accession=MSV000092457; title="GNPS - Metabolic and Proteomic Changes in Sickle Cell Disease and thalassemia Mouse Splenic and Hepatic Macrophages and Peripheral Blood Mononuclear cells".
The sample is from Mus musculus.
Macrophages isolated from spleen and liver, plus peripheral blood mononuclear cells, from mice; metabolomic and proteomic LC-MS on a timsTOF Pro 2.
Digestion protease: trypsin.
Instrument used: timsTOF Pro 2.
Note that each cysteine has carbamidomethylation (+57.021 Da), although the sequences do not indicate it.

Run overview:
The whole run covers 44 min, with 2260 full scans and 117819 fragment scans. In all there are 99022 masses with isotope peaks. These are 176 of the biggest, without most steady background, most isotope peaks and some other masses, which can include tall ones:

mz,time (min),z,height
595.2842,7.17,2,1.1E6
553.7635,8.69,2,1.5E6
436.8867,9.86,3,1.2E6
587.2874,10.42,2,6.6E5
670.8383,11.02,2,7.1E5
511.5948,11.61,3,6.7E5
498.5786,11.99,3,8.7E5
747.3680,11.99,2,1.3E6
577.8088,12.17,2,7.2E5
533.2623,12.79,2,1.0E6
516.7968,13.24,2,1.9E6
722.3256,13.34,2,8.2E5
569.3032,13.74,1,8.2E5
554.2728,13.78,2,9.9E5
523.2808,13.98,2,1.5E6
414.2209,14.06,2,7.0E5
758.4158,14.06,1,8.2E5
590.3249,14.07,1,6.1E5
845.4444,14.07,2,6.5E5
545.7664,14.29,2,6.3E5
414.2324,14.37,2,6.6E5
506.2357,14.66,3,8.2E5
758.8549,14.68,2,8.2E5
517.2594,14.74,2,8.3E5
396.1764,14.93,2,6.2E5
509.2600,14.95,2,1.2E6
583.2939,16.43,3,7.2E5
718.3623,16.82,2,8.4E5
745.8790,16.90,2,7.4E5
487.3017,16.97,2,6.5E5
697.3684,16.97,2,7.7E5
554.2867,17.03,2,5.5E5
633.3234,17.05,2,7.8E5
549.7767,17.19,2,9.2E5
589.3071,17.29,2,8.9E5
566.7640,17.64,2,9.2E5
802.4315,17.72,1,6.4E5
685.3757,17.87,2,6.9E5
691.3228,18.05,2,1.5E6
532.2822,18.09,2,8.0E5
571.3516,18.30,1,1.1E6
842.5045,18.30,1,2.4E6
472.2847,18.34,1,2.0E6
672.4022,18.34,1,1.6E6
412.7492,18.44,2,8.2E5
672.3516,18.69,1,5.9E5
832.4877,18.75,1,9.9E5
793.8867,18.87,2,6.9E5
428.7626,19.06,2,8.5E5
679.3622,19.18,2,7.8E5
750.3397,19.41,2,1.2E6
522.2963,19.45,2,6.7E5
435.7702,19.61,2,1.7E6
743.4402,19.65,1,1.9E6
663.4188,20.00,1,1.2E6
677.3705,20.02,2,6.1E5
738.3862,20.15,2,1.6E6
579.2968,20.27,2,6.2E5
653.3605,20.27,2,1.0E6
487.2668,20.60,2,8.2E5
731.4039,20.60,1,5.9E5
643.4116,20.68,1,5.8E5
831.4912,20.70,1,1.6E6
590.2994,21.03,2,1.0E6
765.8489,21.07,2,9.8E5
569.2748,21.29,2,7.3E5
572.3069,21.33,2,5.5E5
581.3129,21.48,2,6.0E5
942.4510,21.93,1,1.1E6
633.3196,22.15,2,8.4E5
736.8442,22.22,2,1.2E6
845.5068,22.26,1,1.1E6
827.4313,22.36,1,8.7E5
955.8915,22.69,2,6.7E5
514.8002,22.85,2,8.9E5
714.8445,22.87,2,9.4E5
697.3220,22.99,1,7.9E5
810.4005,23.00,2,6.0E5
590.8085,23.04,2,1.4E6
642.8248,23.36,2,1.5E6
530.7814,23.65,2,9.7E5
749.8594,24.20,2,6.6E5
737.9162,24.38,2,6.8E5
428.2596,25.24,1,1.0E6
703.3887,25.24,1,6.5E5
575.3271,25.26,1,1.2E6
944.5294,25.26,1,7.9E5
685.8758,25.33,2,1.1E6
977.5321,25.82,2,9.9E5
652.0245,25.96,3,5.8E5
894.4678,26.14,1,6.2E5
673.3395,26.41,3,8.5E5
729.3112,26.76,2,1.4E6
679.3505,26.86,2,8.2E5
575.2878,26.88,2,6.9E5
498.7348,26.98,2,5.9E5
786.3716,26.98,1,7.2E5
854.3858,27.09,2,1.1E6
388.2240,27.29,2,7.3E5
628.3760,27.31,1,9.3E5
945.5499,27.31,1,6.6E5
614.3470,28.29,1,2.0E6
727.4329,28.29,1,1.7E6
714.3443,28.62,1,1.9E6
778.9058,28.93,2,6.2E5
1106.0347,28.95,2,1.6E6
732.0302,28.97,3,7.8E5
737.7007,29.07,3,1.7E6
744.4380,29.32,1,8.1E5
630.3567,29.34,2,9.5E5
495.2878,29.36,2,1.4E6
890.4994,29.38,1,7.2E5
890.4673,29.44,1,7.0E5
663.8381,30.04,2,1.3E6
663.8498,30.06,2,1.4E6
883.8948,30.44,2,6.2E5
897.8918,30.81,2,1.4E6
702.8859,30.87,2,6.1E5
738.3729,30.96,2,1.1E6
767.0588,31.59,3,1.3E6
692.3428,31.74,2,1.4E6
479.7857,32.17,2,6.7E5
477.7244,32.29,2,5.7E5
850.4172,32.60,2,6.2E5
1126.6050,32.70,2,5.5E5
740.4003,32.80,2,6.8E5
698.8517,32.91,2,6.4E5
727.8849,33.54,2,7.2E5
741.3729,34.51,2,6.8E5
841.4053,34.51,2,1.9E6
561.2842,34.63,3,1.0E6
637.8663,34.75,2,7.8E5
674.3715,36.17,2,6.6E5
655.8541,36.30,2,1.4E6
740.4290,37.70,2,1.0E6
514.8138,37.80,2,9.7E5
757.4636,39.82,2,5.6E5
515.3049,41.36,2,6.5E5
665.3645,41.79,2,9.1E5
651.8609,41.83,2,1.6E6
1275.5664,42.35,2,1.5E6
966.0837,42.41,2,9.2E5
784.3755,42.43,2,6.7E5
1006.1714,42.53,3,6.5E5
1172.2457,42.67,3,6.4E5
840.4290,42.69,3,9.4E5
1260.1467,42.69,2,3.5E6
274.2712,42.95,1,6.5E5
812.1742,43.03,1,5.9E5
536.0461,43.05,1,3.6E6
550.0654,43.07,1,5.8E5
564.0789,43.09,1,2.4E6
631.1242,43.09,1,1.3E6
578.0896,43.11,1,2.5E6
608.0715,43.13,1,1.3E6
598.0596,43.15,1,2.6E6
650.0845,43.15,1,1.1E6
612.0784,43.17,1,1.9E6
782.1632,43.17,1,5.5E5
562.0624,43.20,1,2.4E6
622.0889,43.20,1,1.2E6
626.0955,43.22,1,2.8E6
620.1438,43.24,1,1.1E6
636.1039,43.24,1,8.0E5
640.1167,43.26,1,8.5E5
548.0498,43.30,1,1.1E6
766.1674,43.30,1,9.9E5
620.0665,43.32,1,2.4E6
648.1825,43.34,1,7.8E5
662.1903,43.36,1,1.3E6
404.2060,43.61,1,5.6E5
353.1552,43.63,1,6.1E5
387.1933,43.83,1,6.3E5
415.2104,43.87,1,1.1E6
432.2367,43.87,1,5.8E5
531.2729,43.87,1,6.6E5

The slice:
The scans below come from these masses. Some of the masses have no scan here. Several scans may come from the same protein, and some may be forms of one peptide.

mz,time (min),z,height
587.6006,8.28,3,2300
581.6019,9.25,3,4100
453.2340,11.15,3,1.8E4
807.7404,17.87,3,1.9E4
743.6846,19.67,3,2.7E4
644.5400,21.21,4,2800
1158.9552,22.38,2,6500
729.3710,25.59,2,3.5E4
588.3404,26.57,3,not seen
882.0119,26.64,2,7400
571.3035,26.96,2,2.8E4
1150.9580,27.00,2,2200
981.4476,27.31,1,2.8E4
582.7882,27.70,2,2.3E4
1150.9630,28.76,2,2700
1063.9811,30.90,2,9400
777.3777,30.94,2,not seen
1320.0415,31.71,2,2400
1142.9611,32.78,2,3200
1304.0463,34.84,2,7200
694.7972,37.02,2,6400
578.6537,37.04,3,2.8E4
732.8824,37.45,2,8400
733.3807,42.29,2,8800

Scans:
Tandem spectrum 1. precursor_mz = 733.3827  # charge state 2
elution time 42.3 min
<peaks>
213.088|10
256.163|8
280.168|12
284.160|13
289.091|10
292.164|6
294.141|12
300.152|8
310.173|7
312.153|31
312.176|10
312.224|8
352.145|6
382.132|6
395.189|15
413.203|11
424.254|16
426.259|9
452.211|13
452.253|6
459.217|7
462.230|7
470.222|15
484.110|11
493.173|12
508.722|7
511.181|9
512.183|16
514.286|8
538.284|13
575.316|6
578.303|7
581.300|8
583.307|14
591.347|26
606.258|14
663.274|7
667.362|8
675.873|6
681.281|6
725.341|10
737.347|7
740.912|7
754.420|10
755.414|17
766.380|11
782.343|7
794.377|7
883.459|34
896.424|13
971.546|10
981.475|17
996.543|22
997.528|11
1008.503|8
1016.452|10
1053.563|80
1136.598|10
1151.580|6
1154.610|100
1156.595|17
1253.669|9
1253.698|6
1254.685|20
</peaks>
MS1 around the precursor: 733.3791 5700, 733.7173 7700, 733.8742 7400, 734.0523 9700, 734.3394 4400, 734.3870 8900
Sequence: DPVTGIEYW[Dioxidation]IIK [fairly confident]
Fragment ions: 1154.61 is y9; 1053.56 is y8; 883.46 is y6; 312.15 is b3; 591.35 is y4; 996.54 is y7; 395.19 is b4-H2O; 470.22 is b5; 583.31 is b6; 452.21 is b5-H2O; 284.16 is a3; 294.14 is b3-H2O; 493.17 is int EYW[Dioxidation]-H2O; 413.20 is b4; 1136.60 is y9-H2O; 213.09 is b2; 754.42 is y5; 511.18 is int EYW[Dioxidation]; 1253.67 is y10; 667.36 is y11-NH3++; 675.87 is y11++

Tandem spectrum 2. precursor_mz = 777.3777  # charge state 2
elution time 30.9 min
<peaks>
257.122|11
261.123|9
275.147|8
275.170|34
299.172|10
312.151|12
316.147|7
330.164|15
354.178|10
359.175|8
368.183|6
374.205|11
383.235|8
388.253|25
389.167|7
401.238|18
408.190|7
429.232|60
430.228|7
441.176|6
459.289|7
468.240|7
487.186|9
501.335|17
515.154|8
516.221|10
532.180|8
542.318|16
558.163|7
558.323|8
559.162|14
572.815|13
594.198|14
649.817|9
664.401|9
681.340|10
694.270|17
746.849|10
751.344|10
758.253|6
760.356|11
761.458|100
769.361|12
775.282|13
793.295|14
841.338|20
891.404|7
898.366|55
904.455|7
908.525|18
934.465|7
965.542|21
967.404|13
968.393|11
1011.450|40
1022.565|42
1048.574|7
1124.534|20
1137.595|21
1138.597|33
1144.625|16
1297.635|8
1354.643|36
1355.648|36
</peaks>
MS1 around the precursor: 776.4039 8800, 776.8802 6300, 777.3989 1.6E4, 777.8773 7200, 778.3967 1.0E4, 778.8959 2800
Sequence: AQGCDGGFPYLIAGK [confident]
Fragment ions: 761.46 is y7; 1022.57 is y10; 1355.65 is y13 M+1; 1354.64 is y13; 275.17 is y3; 388.25 is y4; 1137.60 is y11; 965.54 is y9; 908.53 is y8; 501.34 is y5; 793.30 is b8; 775.28 is b8-H2O; 374.21 is int PYL; 257.12 is b3; 664.40 is y6; 558.32 is int PYLIA; 532.18 is b5; 1297.64 is y12; 515.15 is b5-NH3; 408.19 is int FPY

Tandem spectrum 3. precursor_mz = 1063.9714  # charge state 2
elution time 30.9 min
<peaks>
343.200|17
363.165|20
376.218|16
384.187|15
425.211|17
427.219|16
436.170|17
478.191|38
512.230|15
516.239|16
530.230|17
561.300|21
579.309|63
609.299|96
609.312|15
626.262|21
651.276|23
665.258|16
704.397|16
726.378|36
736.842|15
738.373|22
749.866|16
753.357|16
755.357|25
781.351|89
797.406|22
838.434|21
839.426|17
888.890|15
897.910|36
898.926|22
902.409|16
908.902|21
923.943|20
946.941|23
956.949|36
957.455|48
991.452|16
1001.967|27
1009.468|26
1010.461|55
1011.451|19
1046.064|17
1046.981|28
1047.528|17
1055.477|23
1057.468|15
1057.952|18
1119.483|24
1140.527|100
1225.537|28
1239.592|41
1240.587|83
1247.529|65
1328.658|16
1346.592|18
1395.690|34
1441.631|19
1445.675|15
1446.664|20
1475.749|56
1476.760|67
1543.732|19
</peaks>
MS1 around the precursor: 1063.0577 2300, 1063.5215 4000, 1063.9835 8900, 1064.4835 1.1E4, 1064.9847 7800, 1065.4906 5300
Sequence: no confident match

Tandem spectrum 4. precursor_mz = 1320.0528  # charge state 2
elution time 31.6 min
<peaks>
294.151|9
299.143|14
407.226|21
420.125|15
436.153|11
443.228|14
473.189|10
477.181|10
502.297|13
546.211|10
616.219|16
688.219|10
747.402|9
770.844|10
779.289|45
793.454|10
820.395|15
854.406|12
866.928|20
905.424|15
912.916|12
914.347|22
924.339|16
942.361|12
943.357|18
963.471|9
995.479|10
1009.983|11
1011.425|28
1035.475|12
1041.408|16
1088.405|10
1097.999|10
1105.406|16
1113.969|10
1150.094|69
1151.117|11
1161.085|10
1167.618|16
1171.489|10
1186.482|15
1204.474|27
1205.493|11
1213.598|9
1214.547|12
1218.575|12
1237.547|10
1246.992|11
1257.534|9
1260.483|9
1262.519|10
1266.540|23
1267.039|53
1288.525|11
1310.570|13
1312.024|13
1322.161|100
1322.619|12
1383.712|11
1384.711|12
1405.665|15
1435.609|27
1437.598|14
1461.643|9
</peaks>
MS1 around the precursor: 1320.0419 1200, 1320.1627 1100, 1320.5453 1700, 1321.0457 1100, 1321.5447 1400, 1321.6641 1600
Sequence: unidentified

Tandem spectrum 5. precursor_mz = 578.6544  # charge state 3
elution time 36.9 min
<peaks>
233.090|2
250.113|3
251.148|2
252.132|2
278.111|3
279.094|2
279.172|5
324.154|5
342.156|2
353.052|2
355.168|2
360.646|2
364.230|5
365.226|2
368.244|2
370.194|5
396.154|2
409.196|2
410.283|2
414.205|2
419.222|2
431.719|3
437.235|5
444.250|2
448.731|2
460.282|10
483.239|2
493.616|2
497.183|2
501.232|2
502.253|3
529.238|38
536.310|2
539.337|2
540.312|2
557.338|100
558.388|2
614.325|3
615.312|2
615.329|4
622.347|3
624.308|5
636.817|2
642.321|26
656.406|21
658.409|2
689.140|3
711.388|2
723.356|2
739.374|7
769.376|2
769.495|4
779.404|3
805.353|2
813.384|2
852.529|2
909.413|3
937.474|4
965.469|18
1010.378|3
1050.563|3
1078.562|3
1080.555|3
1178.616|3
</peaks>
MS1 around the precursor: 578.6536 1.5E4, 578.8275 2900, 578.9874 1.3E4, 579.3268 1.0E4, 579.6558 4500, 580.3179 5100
Sequence: DYLHLPPEIVPATLR [confident]
Fragment ions: 557.34 is y5; 529.24 is b4; 642.32 is b5; 656.41 is y6; 965.47 is b8; 460.28 is y4; 739.37 is b6; 364.23 is int LHL; 279.17 is y5++; 624.31 is b5-H2O; 324.15 is int PPE; 370.19 is b6++; 437.24 is int LPPE; 937.47 is a8; 769.50 is y7; 614.33 is a5; 251.15 is int LH; 536.31 is int PPEIV; 540.31 is y5-NH3; 279.09 is b2; 483.24 is b8++

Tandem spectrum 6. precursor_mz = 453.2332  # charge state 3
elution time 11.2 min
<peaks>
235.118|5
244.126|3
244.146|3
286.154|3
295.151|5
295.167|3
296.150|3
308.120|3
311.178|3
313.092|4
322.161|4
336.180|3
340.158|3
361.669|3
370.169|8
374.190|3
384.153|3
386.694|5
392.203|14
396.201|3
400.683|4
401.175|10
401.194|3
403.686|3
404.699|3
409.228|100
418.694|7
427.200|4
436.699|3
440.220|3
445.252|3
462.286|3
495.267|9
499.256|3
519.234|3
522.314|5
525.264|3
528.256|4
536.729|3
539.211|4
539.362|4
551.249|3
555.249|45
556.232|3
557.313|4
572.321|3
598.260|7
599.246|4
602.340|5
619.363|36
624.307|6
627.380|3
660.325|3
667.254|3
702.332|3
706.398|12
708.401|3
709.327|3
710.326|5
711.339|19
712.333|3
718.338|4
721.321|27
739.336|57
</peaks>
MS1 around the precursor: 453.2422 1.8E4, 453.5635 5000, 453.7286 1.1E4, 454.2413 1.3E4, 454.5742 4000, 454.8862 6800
Sequence: DERPGPSPLPHR [confident]
Fragment ions: 409.23 is y3; 739.34 is b7; 555.25 is b5; 619.36 is y5; 721.32 is b7-H2O; 711.34 is a7; 392.20 is y3-NH3; 706.40 is y6; 401.18 is b3; 370.17 is b7++; 418.69 is b8++; 522.31 is y4; 602.34 is y5-NH3; 235.12 is int PH; 295.15 is y2-NH3; 557.31 is y10++; 445.25 is int PLPH; 311.18 is int RPG; 440.22 is int ERPG; 384.15 is b3-NH3

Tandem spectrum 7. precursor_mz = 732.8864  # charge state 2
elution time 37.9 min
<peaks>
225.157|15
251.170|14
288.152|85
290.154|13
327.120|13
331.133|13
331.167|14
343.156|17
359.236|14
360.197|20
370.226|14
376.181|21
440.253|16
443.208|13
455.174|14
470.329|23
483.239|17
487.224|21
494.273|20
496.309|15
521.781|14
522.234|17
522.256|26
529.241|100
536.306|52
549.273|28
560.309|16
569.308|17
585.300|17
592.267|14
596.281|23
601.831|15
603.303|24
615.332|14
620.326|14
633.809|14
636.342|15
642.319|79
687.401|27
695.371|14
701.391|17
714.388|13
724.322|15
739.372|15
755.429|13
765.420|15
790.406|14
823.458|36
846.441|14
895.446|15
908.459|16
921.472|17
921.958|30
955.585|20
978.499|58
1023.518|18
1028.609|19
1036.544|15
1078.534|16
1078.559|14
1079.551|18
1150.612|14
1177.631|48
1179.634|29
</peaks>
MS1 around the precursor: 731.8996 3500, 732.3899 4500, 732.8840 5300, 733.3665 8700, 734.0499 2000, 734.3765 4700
Relative to scan 5, this peptide measures about 269.18 Da lighter. Shared peaks include that scan's b4, b5, b6 and b8++. Moved by the same mass: scan 5's y5 to 288.15 (y3 here).
Sequence: DYLHLPPEIVPAT [confident]
Fragment ions: 529.24 is b4; 288.15 is y3; 642.32 is b5; 536.31 is int PPEIV; 1177.63 is b10; 823.46 is y8; 483.24 is b8++; 739.37 is b6; 1078.56 is b9

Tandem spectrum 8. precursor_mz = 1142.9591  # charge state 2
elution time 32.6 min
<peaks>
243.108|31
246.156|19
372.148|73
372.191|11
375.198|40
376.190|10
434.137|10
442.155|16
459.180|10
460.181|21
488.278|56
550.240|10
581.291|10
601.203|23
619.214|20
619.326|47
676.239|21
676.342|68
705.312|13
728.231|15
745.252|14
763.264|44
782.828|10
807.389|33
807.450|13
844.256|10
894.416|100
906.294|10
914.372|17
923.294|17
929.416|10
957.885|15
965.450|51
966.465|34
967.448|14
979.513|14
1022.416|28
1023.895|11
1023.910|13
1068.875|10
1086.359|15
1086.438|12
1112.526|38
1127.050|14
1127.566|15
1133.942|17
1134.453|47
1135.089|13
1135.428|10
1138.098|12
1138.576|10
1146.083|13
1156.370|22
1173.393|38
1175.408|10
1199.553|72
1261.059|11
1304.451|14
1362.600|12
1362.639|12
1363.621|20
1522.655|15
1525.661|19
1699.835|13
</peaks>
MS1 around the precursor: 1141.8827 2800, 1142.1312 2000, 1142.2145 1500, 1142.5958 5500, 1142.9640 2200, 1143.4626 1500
Sequence: NQESCGSCYSFASMGMLEAR [confident]
Fragment ions: 894.42 is y8; 372.15 is b3; 1199.55 is y11; 676.34 is y6; 488.28 is y4; 965.45 is y9; 1134.45 is precursor-NH3++; 619.33 is y5; 763.26 is b7; 375.20 is y3; 1112.53 is y10; 1173.39 is b10; 807.39 is y7; 243.11 is b2; 601.20 is b5-H2O; 1156.37 is b10-NH3; 676.24 is b6; 619.21 is b5; 246.16 is y2; 923.29 is b8; 1133.94 is precursor-H2O++; 442.16 is b4-NH3; 1522.66 is y13; 1086.36 is b9; 745.25 is b7-H2O; 1362.60 is y12; 434.14 is int ESCG; 459.18 is b4

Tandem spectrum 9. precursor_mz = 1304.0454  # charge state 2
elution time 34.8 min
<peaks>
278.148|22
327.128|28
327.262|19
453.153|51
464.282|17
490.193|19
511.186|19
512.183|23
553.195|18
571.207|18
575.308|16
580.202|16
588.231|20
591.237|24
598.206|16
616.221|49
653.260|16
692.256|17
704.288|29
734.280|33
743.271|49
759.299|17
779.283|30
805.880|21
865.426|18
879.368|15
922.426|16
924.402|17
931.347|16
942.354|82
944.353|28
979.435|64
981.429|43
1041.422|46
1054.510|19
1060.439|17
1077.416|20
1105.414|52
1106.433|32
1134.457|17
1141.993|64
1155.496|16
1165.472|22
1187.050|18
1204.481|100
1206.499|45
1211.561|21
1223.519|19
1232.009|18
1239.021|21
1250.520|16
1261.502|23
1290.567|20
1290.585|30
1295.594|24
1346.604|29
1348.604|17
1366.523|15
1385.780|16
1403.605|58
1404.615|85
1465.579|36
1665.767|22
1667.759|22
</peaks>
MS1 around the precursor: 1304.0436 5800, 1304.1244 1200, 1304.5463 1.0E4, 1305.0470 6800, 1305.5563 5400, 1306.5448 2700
Sequence: YYSSDYYYVGGFYGGCNEALMK [confident]
Fragment ions: 1204.48 is b9; 1404.62 is y13 M+1; 942.35 is b7; 979.44 is y9; 1403.61 is y13; 1105.41 is b8; 616.22 is b5; 1465.58 is b12; 779.28 is b6; 1346.60 is y12; 327.13 is b2; 1261.50 is b10; 278.15 is y2; 1665.77 is y15; 588.23 is a5; 1077.42 is a8; 490.19 is int YYY; 598.21 is b5-H2O; 922.43 is y8

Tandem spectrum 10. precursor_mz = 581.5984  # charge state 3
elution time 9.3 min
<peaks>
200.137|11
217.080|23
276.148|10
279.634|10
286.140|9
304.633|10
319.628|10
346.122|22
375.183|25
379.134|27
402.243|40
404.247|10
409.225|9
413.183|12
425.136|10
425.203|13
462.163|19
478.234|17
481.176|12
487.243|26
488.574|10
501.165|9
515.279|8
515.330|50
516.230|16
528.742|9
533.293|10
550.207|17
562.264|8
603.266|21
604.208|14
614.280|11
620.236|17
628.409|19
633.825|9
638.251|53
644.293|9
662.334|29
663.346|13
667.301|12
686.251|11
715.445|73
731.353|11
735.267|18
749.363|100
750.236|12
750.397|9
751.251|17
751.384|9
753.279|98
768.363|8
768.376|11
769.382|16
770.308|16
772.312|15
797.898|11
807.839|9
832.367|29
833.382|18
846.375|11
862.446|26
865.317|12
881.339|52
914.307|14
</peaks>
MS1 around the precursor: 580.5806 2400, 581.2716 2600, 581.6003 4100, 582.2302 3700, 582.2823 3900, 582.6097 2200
Sequence: SN[Ammonia-loss]GHTSADQLSEEKEK [leaning]
Fragment ions: 749.36 is y6; 753.28 is b8; 638.25 is b7; 881.34 is b9; 662.33 is y5; 379.13 is b4; 862.45 is y7; 487.24 is y8-NH3++; 375.18 is y6++; 217.08 is int SE; 346.12 is int SEE; 735.27 is b8-H2O; 620.24 is b7-H2O; 516.23 is int EEKE; 731.35 is y6-H2O; 319.63 is b7++; 404.25 is y3; 533.29 is y4; 515.28 is y4-H2O

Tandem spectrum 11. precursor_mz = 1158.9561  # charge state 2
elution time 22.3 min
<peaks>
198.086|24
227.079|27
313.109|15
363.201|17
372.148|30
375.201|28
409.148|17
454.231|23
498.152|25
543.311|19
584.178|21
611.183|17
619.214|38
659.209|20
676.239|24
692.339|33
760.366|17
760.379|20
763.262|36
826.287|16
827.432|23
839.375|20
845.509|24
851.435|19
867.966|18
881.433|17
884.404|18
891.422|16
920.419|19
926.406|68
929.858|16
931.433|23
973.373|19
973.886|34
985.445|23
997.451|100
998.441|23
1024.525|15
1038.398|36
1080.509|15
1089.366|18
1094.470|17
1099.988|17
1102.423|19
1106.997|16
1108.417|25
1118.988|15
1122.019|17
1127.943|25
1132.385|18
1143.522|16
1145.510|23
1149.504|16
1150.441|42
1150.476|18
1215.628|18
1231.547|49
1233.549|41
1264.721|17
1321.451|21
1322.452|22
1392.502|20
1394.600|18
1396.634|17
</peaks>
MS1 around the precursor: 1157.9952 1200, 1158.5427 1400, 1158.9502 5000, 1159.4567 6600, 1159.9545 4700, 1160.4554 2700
Compared with scan 8, this peptide measures about 31.99 Da heavier. The peaks in common include that scan's b3, b5, b6, b7 and y3. Moved by the same mass: scan 8's y7 to 839.38, y8 to 926.41, y9 to 997.45, y11 to 1231.55, y12 to 1394.60.
Sequence: NQESCGSCYSFASM[Oxidation]GM[Oxidation]LEAR [confident]
Fragment ions: 997.45 is y9; 926.41 is y8; 1231.55 is y11; 1150.44 is precursor-NH3++; 619.21 is b5; 763.26 is b7; 692.34 is y6; 372.15 is b3; 375.20 is y3; 676.24 is b6; 659.21 is b6-NH3; 839.38 is y7; 973.37 is y17++; 1394.60 is y12; 929.86 is y16++; 1080.51 is y10-CH4SO

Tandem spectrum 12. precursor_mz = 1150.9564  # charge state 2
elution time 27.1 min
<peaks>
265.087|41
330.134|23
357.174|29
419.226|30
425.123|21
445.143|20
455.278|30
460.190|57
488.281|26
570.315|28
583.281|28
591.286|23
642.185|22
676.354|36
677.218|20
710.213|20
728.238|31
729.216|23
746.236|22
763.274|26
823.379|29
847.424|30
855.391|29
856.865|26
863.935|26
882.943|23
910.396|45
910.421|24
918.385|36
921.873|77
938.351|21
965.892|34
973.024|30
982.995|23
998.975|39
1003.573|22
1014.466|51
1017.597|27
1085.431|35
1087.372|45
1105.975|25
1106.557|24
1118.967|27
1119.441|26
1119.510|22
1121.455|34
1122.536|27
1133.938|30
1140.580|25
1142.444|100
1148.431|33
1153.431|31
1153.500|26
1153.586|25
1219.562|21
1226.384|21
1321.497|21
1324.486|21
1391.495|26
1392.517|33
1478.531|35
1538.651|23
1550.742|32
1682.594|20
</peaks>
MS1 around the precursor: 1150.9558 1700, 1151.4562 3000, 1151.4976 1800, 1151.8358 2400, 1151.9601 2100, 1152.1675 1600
Relative to scan 11, the neutral mass is about 16.00 Da lighter. Shared peaks include that scan's b7. Shifted by that mass, divided by the ion's charge: that scan's y6 to 676.35, y7 to 823.38, y8 to 910.42, y16++ to 921.87.
Sequence: NQESCGSCYSFASM[Oxidation]GMLEAR [fairly confident]
Fragment ions: 1142.44 is precursor-NH3++; 921.87 is y16++; 676.35 is y6; 1085.43 is y19-NH3++; 1478.53 is b13; 823.38 is y7; 1118.97 is precursor-CH4SO++; 488.28 is y4; 763.27 is b7; 1391.50 is b12; 910.42 is y8; 1538.65 is y13; 746.24 is b7-NH3; 1682.59 is b15

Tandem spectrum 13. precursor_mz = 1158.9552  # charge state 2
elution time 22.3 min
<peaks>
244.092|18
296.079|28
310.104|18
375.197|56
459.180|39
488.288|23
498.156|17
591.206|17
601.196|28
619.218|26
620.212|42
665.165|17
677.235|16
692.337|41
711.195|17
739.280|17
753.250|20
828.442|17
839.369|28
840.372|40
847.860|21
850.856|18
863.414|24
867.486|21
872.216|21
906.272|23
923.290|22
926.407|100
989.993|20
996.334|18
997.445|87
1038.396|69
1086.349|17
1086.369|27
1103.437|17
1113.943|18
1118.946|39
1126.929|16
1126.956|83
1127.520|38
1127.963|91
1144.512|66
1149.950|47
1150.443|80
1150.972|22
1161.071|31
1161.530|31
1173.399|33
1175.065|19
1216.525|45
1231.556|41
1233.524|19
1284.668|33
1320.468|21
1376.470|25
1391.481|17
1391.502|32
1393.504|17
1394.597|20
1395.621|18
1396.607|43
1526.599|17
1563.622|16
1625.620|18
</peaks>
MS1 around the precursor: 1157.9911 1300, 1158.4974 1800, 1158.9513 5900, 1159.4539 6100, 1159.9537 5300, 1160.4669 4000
The same precursor as scan 11 and at about the same time. Shared peaks include scan 11's b5, y3, y6, y7, y8, y9, y11 and y12.
Sequence: NQESCGSCYSFASM[Oxidation]GM[Oxidation]LEAR [confident]
Fragment ions: 926.41 is y8; 997.45 is y9; 1126.96 is precursor-CH4SO++; 1150.44 is precursor-NH3++; 1144.51 is y10; 375.20 is y3; 1149.95 is precursor-H2O++; 1231.56 is y11; 692.34 is y6; 459.18 is b4; 1173.40 is b10; 1391.50 is b12; 601.20 is b5-H2O; 839.37 is y7; 1086.37 is b9; 619.22 is b5; 906.27 is b8-NH3; 488.29 is y4; 923.29 is b8; 1320.47 is b11; 1394.60 is y12

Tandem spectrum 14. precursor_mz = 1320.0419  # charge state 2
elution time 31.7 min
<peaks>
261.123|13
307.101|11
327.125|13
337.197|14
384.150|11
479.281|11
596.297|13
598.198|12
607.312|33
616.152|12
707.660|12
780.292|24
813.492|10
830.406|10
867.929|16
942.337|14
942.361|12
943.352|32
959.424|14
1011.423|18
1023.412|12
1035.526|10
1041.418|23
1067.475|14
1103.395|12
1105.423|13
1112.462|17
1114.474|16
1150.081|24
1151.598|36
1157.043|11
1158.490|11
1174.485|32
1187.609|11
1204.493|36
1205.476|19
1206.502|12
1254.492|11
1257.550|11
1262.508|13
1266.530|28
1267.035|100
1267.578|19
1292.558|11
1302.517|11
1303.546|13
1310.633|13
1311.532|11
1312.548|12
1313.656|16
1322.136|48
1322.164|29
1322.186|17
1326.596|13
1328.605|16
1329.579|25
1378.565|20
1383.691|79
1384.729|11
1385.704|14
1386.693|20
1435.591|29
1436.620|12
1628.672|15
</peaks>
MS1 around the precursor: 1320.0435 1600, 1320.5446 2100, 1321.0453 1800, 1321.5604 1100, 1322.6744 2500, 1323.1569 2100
Sequence: no reliable match

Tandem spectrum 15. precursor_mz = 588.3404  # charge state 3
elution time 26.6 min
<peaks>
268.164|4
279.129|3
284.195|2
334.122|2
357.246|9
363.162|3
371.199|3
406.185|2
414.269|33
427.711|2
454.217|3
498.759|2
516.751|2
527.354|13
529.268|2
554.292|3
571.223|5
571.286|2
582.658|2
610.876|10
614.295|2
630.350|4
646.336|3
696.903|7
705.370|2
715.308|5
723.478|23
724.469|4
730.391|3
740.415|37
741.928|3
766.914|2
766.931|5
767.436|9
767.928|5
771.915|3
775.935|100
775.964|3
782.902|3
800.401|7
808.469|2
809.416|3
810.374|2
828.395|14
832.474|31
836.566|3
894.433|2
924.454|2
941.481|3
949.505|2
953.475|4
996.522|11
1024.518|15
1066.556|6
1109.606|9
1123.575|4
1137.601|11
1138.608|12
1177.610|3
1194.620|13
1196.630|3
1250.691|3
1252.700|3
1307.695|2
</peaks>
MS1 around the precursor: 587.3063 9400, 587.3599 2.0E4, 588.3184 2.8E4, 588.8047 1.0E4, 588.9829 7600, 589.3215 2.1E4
Sequence: VLASGDNNRIPVIGPLK [confident]
Fragment ions: 775.94 is y15++; 740.42 is y14++; 414.27 is y4; 832.47 is y16++; 723.48 is y7; 527.35 is y5; 1138.61 is b11 M+1; 1137.60 is b11; 610.88 is y11++; 1109.61 is a11; 357.25 is y3; 696.90 is y13++; 766.93 is y15-H2O++; 268.16 is int IGP; 836.57 is y8; 582.66 is precursor-NH3+++; 284.20 is b3

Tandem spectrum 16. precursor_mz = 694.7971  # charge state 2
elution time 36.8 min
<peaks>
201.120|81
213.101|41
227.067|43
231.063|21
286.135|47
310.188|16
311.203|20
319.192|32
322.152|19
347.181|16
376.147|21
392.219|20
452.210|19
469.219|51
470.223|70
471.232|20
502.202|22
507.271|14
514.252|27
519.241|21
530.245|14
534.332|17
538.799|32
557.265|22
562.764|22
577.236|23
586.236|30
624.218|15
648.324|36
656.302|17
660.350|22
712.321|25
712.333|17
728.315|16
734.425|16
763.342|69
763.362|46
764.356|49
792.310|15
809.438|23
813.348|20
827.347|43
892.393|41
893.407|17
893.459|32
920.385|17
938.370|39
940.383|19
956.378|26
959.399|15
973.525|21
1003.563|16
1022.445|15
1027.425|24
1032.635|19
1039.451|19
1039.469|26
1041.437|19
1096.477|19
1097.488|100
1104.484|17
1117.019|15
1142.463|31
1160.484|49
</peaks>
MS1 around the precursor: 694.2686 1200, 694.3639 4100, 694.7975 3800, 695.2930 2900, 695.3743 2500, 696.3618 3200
Sequence: DIGFEDGWFM[Oxidation]R [confident]
Fragment ions: 201.12 is a2; 469.22 is y3; 1160.48 is y9; 286.14 is b3; 827.35 is y6; 892.39 is y7-CH4SO; 938.37 is y7-H2O; 648.32 is y5-CH4SO; 1142.46 is y9-H2O; 956.38 is y7; 712.32 is y5; 322.15 is y2; 1096.48 is y9-CH4SO; 920.39 is b8

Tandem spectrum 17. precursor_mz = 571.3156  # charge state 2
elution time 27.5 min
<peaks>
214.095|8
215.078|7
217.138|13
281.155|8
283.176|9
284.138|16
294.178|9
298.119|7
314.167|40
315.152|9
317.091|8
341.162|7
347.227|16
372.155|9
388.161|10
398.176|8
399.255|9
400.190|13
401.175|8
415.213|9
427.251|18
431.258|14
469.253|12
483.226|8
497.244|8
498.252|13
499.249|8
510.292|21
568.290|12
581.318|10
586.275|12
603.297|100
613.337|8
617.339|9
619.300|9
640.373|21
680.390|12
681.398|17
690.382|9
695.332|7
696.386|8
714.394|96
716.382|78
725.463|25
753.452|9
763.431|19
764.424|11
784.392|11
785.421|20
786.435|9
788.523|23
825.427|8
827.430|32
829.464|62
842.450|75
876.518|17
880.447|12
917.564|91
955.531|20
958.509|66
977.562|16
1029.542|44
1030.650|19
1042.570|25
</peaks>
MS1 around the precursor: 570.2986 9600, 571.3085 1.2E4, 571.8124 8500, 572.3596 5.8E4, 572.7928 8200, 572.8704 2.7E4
Sequence: VSLGAPWGGVAK [confident]
Fragment ions: 714.39 is y7; 842.45 is y9; 1042.57 is y11; 785.42 is y8; 955.53 is y10; 431.26 is y5; 617.34 is y6; 825.43 is b9

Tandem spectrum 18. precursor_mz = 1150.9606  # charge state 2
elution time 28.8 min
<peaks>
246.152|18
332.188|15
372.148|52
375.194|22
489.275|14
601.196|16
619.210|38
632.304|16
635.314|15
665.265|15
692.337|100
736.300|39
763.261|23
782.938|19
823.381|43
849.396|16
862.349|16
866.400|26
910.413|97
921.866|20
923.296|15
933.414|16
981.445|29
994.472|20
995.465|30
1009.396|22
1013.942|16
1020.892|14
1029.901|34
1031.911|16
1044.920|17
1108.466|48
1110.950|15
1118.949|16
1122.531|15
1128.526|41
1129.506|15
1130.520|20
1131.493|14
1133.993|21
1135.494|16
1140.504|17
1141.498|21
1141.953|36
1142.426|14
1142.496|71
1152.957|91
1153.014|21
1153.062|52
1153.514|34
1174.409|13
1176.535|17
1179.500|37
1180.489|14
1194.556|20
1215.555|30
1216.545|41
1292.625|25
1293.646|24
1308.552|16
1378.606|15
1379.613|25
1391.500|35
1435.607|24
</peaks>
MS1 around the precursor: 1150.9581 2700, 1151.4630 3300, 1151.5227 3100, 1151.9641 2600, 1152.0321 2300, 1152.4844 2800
Same precursor as scan 12, but 2 min later. A modification may sit on another residue here, which would move the fragments between the two sites. Recurring here: that scan's b7, b12, y7, y8 and y16++.
Sequence: NQESCGSCYSFASMGM[Oxidation]LEAR [confident]
Fragment ions: 692.34 is y6; 910.41 is y8; 372.15 is b3; 823.38 is y7; 1128.53 is y10; 619.21 is b5; 1141.95 is precursor-H2O++; 1391.50 is b12; 1029.90 is y18++; 1215.56 is y11; 981.45 is y9; 1379.61 is y12 M+1; 763.26 is b7; 375.19 is y3; 921.87 is y16++; 246.15 is y2; 1118.95 is precursor-CH4SO++; 601.20 is b5-H2O; 635.31 is y5; 923.30 is b8; 1378.61 is y12; 1020.89 is y18-H2O++; 1142.43 is precursor-NH3++
Probable co-eluting peptide: QFYDQALQQAVM[Oxidation]DDDANNAK, 2+, precursor 1151.01. Ions: 862.35 is y8; 866.40 is b7; 1292.63 is b11; 1435.61 is y13

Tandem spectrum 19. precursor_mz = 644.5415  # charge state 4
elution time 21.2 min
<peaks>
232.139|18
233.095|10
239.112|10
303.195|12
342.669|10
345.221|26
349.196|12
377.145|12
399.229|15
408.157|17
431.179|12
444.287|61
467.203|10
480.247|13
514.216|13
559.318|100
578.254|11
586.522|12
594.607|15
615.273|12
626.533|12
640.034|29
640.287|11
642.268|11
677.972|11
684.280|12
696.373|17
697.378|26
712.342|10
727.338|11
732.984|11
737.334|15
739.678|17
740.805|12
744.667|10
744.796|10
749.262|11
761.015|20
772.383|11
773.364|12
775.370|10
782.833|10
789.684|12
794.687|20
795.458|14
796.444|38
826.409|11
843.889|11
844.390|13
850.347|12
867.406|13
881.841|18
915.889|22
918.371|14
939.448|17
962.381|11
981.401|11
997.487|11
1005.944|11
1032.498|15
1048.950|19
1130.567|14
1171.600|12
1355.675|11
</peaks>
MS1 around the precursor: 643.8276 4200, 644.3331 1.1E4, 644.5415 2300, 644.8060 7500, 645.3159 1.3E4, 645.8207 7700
Sequence: GHTAISYCHETM[Oxidation]TGW[Dioxidation]VHDVLGR [doubtful]
Fragment ions: 559.32 is y5; 444.29 is y4; 640.03 is precursor-H2O++++; 345.22 is y3; 232.14 is y2; 881.84 is b15-H2O++; 696.37 is y6; 795.46 is y7; 480.25 is b5; 514.22 is b9++; 1171.60 is y10; 377.15 is int TGW[Dioxidation]; 640.29 is precursor-NH3++++; 712.34 is b7-H2O

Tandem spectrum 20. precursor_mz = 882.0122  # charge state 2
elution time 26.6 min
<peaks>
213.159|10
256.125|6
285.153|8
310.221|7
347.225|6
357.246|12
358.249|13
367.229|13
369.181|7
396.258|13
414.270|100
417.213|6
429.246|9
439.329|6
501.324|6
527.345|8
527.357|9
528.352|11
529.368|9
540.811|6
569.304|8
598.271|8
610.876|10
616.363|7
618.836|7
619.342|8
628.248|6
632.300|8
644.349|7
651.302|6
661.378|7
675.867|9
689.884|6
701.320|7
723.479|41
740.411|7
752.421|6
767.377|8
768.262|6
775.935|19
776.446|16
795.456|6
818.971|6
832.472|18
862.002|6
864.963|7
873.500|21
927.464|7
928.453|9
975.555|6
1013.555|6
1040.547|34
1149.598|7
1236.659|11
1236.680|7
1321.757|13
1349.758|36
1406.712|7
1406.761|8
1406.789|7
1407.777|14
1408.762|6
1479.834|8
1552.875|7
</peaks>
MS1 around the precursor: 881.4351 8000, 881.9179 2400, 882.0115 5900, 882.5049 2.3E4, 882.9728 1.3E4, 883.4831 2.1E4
Same neutral mass as scan 15, in a different charge state and at about the same time. Recurring here: that scan's y3, y4, y5, y7, y11++, y14++, y15++ and y16++.
Sequence: VLASGDNNRIPVIGPLK [confident]
Fragment ions: 414.27 is y4; 723.48 is y7; 1349.76 is b13; 1040.55 is b10; 873.50 is precursor-NH3++; 775.94 is y15++; 832.47 is y16++; 1321.76 is a13; 396.26 is y4-H2O; 357.25 is y3; 213.16 is b2; 610.88 is y11++; 527.36 is y5; 1479.83 is y14; 569.30 is b11++; 619.34 is b12++ M+1; 1236.68 is b12; 618.84 is b12++; 740.41 is y14++; 927.46 is b9; 1406.79 is b14; 752.42 is b15++

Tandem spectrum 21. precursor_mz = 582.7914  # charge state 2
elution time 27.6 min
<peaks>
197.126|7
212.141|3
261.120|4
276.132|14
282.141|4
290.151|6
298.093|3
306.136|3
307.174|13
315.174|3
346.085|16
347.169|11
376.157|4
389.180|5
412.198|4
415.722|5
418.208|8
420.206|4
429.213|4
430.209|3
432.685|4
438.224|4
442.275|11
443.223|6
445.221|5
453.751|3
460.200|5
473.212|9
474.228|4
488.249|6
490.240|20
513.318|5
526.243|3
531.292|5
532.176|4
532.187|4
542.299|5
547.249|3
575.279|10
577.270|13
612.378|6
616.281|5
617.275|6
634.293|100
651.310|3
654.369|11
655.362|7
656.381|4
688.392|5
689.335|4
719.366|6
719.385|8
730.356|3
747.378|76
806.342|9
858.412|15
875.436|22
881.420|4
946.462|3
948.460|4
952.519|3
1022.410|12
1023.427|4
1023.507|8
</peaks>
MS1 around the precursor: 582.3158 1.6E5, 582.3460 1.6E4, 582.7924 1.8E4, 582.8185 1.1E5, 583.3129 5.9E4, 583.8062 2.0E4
Sequence: FCKTPLAGDR [leaning]
Fragment ions: 634.29 is b5; 747.38 is b6; 875.44 is b8; 858.41 is b8-NH3; 347.17 is y3; 418.21 is y4; 290.15 is y2; 617.28 is b5-NH3; 616.28 is b5-H2O; 531.29 is y5; 429.21 is b8-H2O++; 438.22 is b8++; 730.36 is b6-NH3

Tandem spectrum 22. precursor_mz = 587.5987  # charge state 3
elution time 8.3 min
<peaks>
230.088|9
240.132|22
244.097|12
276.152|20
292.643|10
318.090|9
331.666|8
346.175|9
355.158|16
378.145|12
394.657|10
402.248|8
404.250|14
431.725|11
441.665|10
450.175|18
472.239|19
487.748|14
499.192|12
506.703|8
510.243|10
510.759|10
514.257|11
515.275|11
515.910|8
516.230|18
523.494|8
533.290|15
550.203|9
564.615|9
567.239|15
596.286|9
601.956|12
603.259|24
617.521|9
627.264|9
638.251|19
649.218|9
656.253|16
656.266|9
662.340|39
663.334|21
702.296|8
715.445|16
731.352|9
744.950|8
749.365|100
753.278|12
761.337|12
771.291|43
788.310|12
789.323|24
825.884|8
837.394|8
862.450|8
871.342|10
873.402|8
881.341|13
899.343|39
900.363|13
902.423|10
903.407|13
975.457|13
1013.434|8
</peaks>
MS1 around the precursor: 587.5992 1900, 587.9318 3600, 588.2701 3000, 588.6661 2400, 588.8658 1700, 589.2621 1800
Sequence: SN[Deamidated]GHTSADQLSEEKEK [fairly confident]
Fragment ions: 749.37 is y6; 771.29 is b8; 899.34 is b9; 662.34 is y5; 276.15 is y2; 638.25 is b7-H2O; 450.18 is b9++; 516.23 is int EEKE; 533.29 is y4; 404.25 is y3; 881.34 is b9-H2O; 753.28 is b8-H2O; 431.73 is y7++; 515.28 is y4-H2O; 441.67 is b9-NH3++; 656.27 is b7; 731.35 is y6-H2O; 837.39 is y15++; 862.45 is y7; 331.67 is y5++

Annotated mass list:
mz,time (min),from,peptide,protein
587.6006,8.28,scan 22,SN[Deamidated]GHTSADQLSEEKEK,Rab27a
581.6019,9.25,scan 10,SN[Ammonia-loss]GHTSADQLSEEKEK (uncertain),"Rab27a, if the peptide is right"
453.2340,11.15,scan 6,DERPGPSPLPHR,Snrnp70
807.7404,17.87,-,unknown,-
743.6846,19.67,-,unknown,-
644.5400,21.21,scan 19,GHTAISYCHETM[Oxidation]TGW[Dioxidation]VHDVLGR (only a guess),"Ctsc, if the peptide is right"
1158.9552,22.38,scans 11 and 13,NQESCGSCYSFASM[Oxidation]GM[Oxidation]LEAR,Ctsc
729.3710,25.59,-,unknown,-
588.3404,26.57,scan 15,VLASGDNNRIPVIGPLK,Pla2g15
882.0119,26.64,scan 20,VLASGDNNRIPVIGPLK,Pla2g15
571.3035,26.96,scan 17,VSLGAPWGGVAK,Pla2g15
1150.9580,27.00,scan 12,NQESCGSCYSFASM[Oxidation]GMLEAR,Ctsc
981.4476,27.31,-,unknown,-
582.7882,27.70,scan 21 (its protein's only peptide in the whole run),FCKTPLAGDR (uncertain),"Cdc20b, if the peptide is right (rests on one peptide)"
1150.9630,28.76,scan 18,NQESCGSCYSFASMGM[Oxidation]LEAR,Ctsc
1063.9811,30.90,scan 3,unknown,-
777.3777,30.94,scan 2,AQGCDGGFPYLIAGK,Ctsc
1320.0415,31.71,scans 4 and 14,unknown,-
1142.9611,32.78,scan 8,NQESCGSCYSFASMGMLEAR,Ctsc
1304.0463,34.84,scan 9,YYSSDYYYVGGFYGGCNEALMK,Ctsc
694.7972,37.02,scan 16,DIGFEDGWFM[Oxidation]R,Pla2g15
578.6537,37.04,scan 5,DYLHLPPEIVPATLR,Rps10
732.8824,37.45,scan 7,DYLHLPPEIVPAT,Rps10
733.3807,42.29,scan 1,DPVTGIEYW[Dioxidation]IIK,Ctsc

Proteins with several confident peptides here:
- Scans 1, 2, 8, 9, 11, 12, 13 and 18: 4 peptides of Dipeptidyl peptidase 1 (Ctsc, P97821). These scans cover residues 250-269, 294-308, 339-360 and 414-425 of its 462 residues. Scan 19 may belong here too.
- Scans 5 and 7: 2 peptides of Small ribosomal subunit protein eS10 (Rps10, P63325). These scans cover residues 81-95 of its 165 residues.
- Scans 15, 16, 17 and 20: 3 peptides of Lysosomal phospholipase A and acyltransferase (Pla2g15, Q8VEB4). These scans cover residues 224-235, 239-255 and 301-311 of its 412 residues.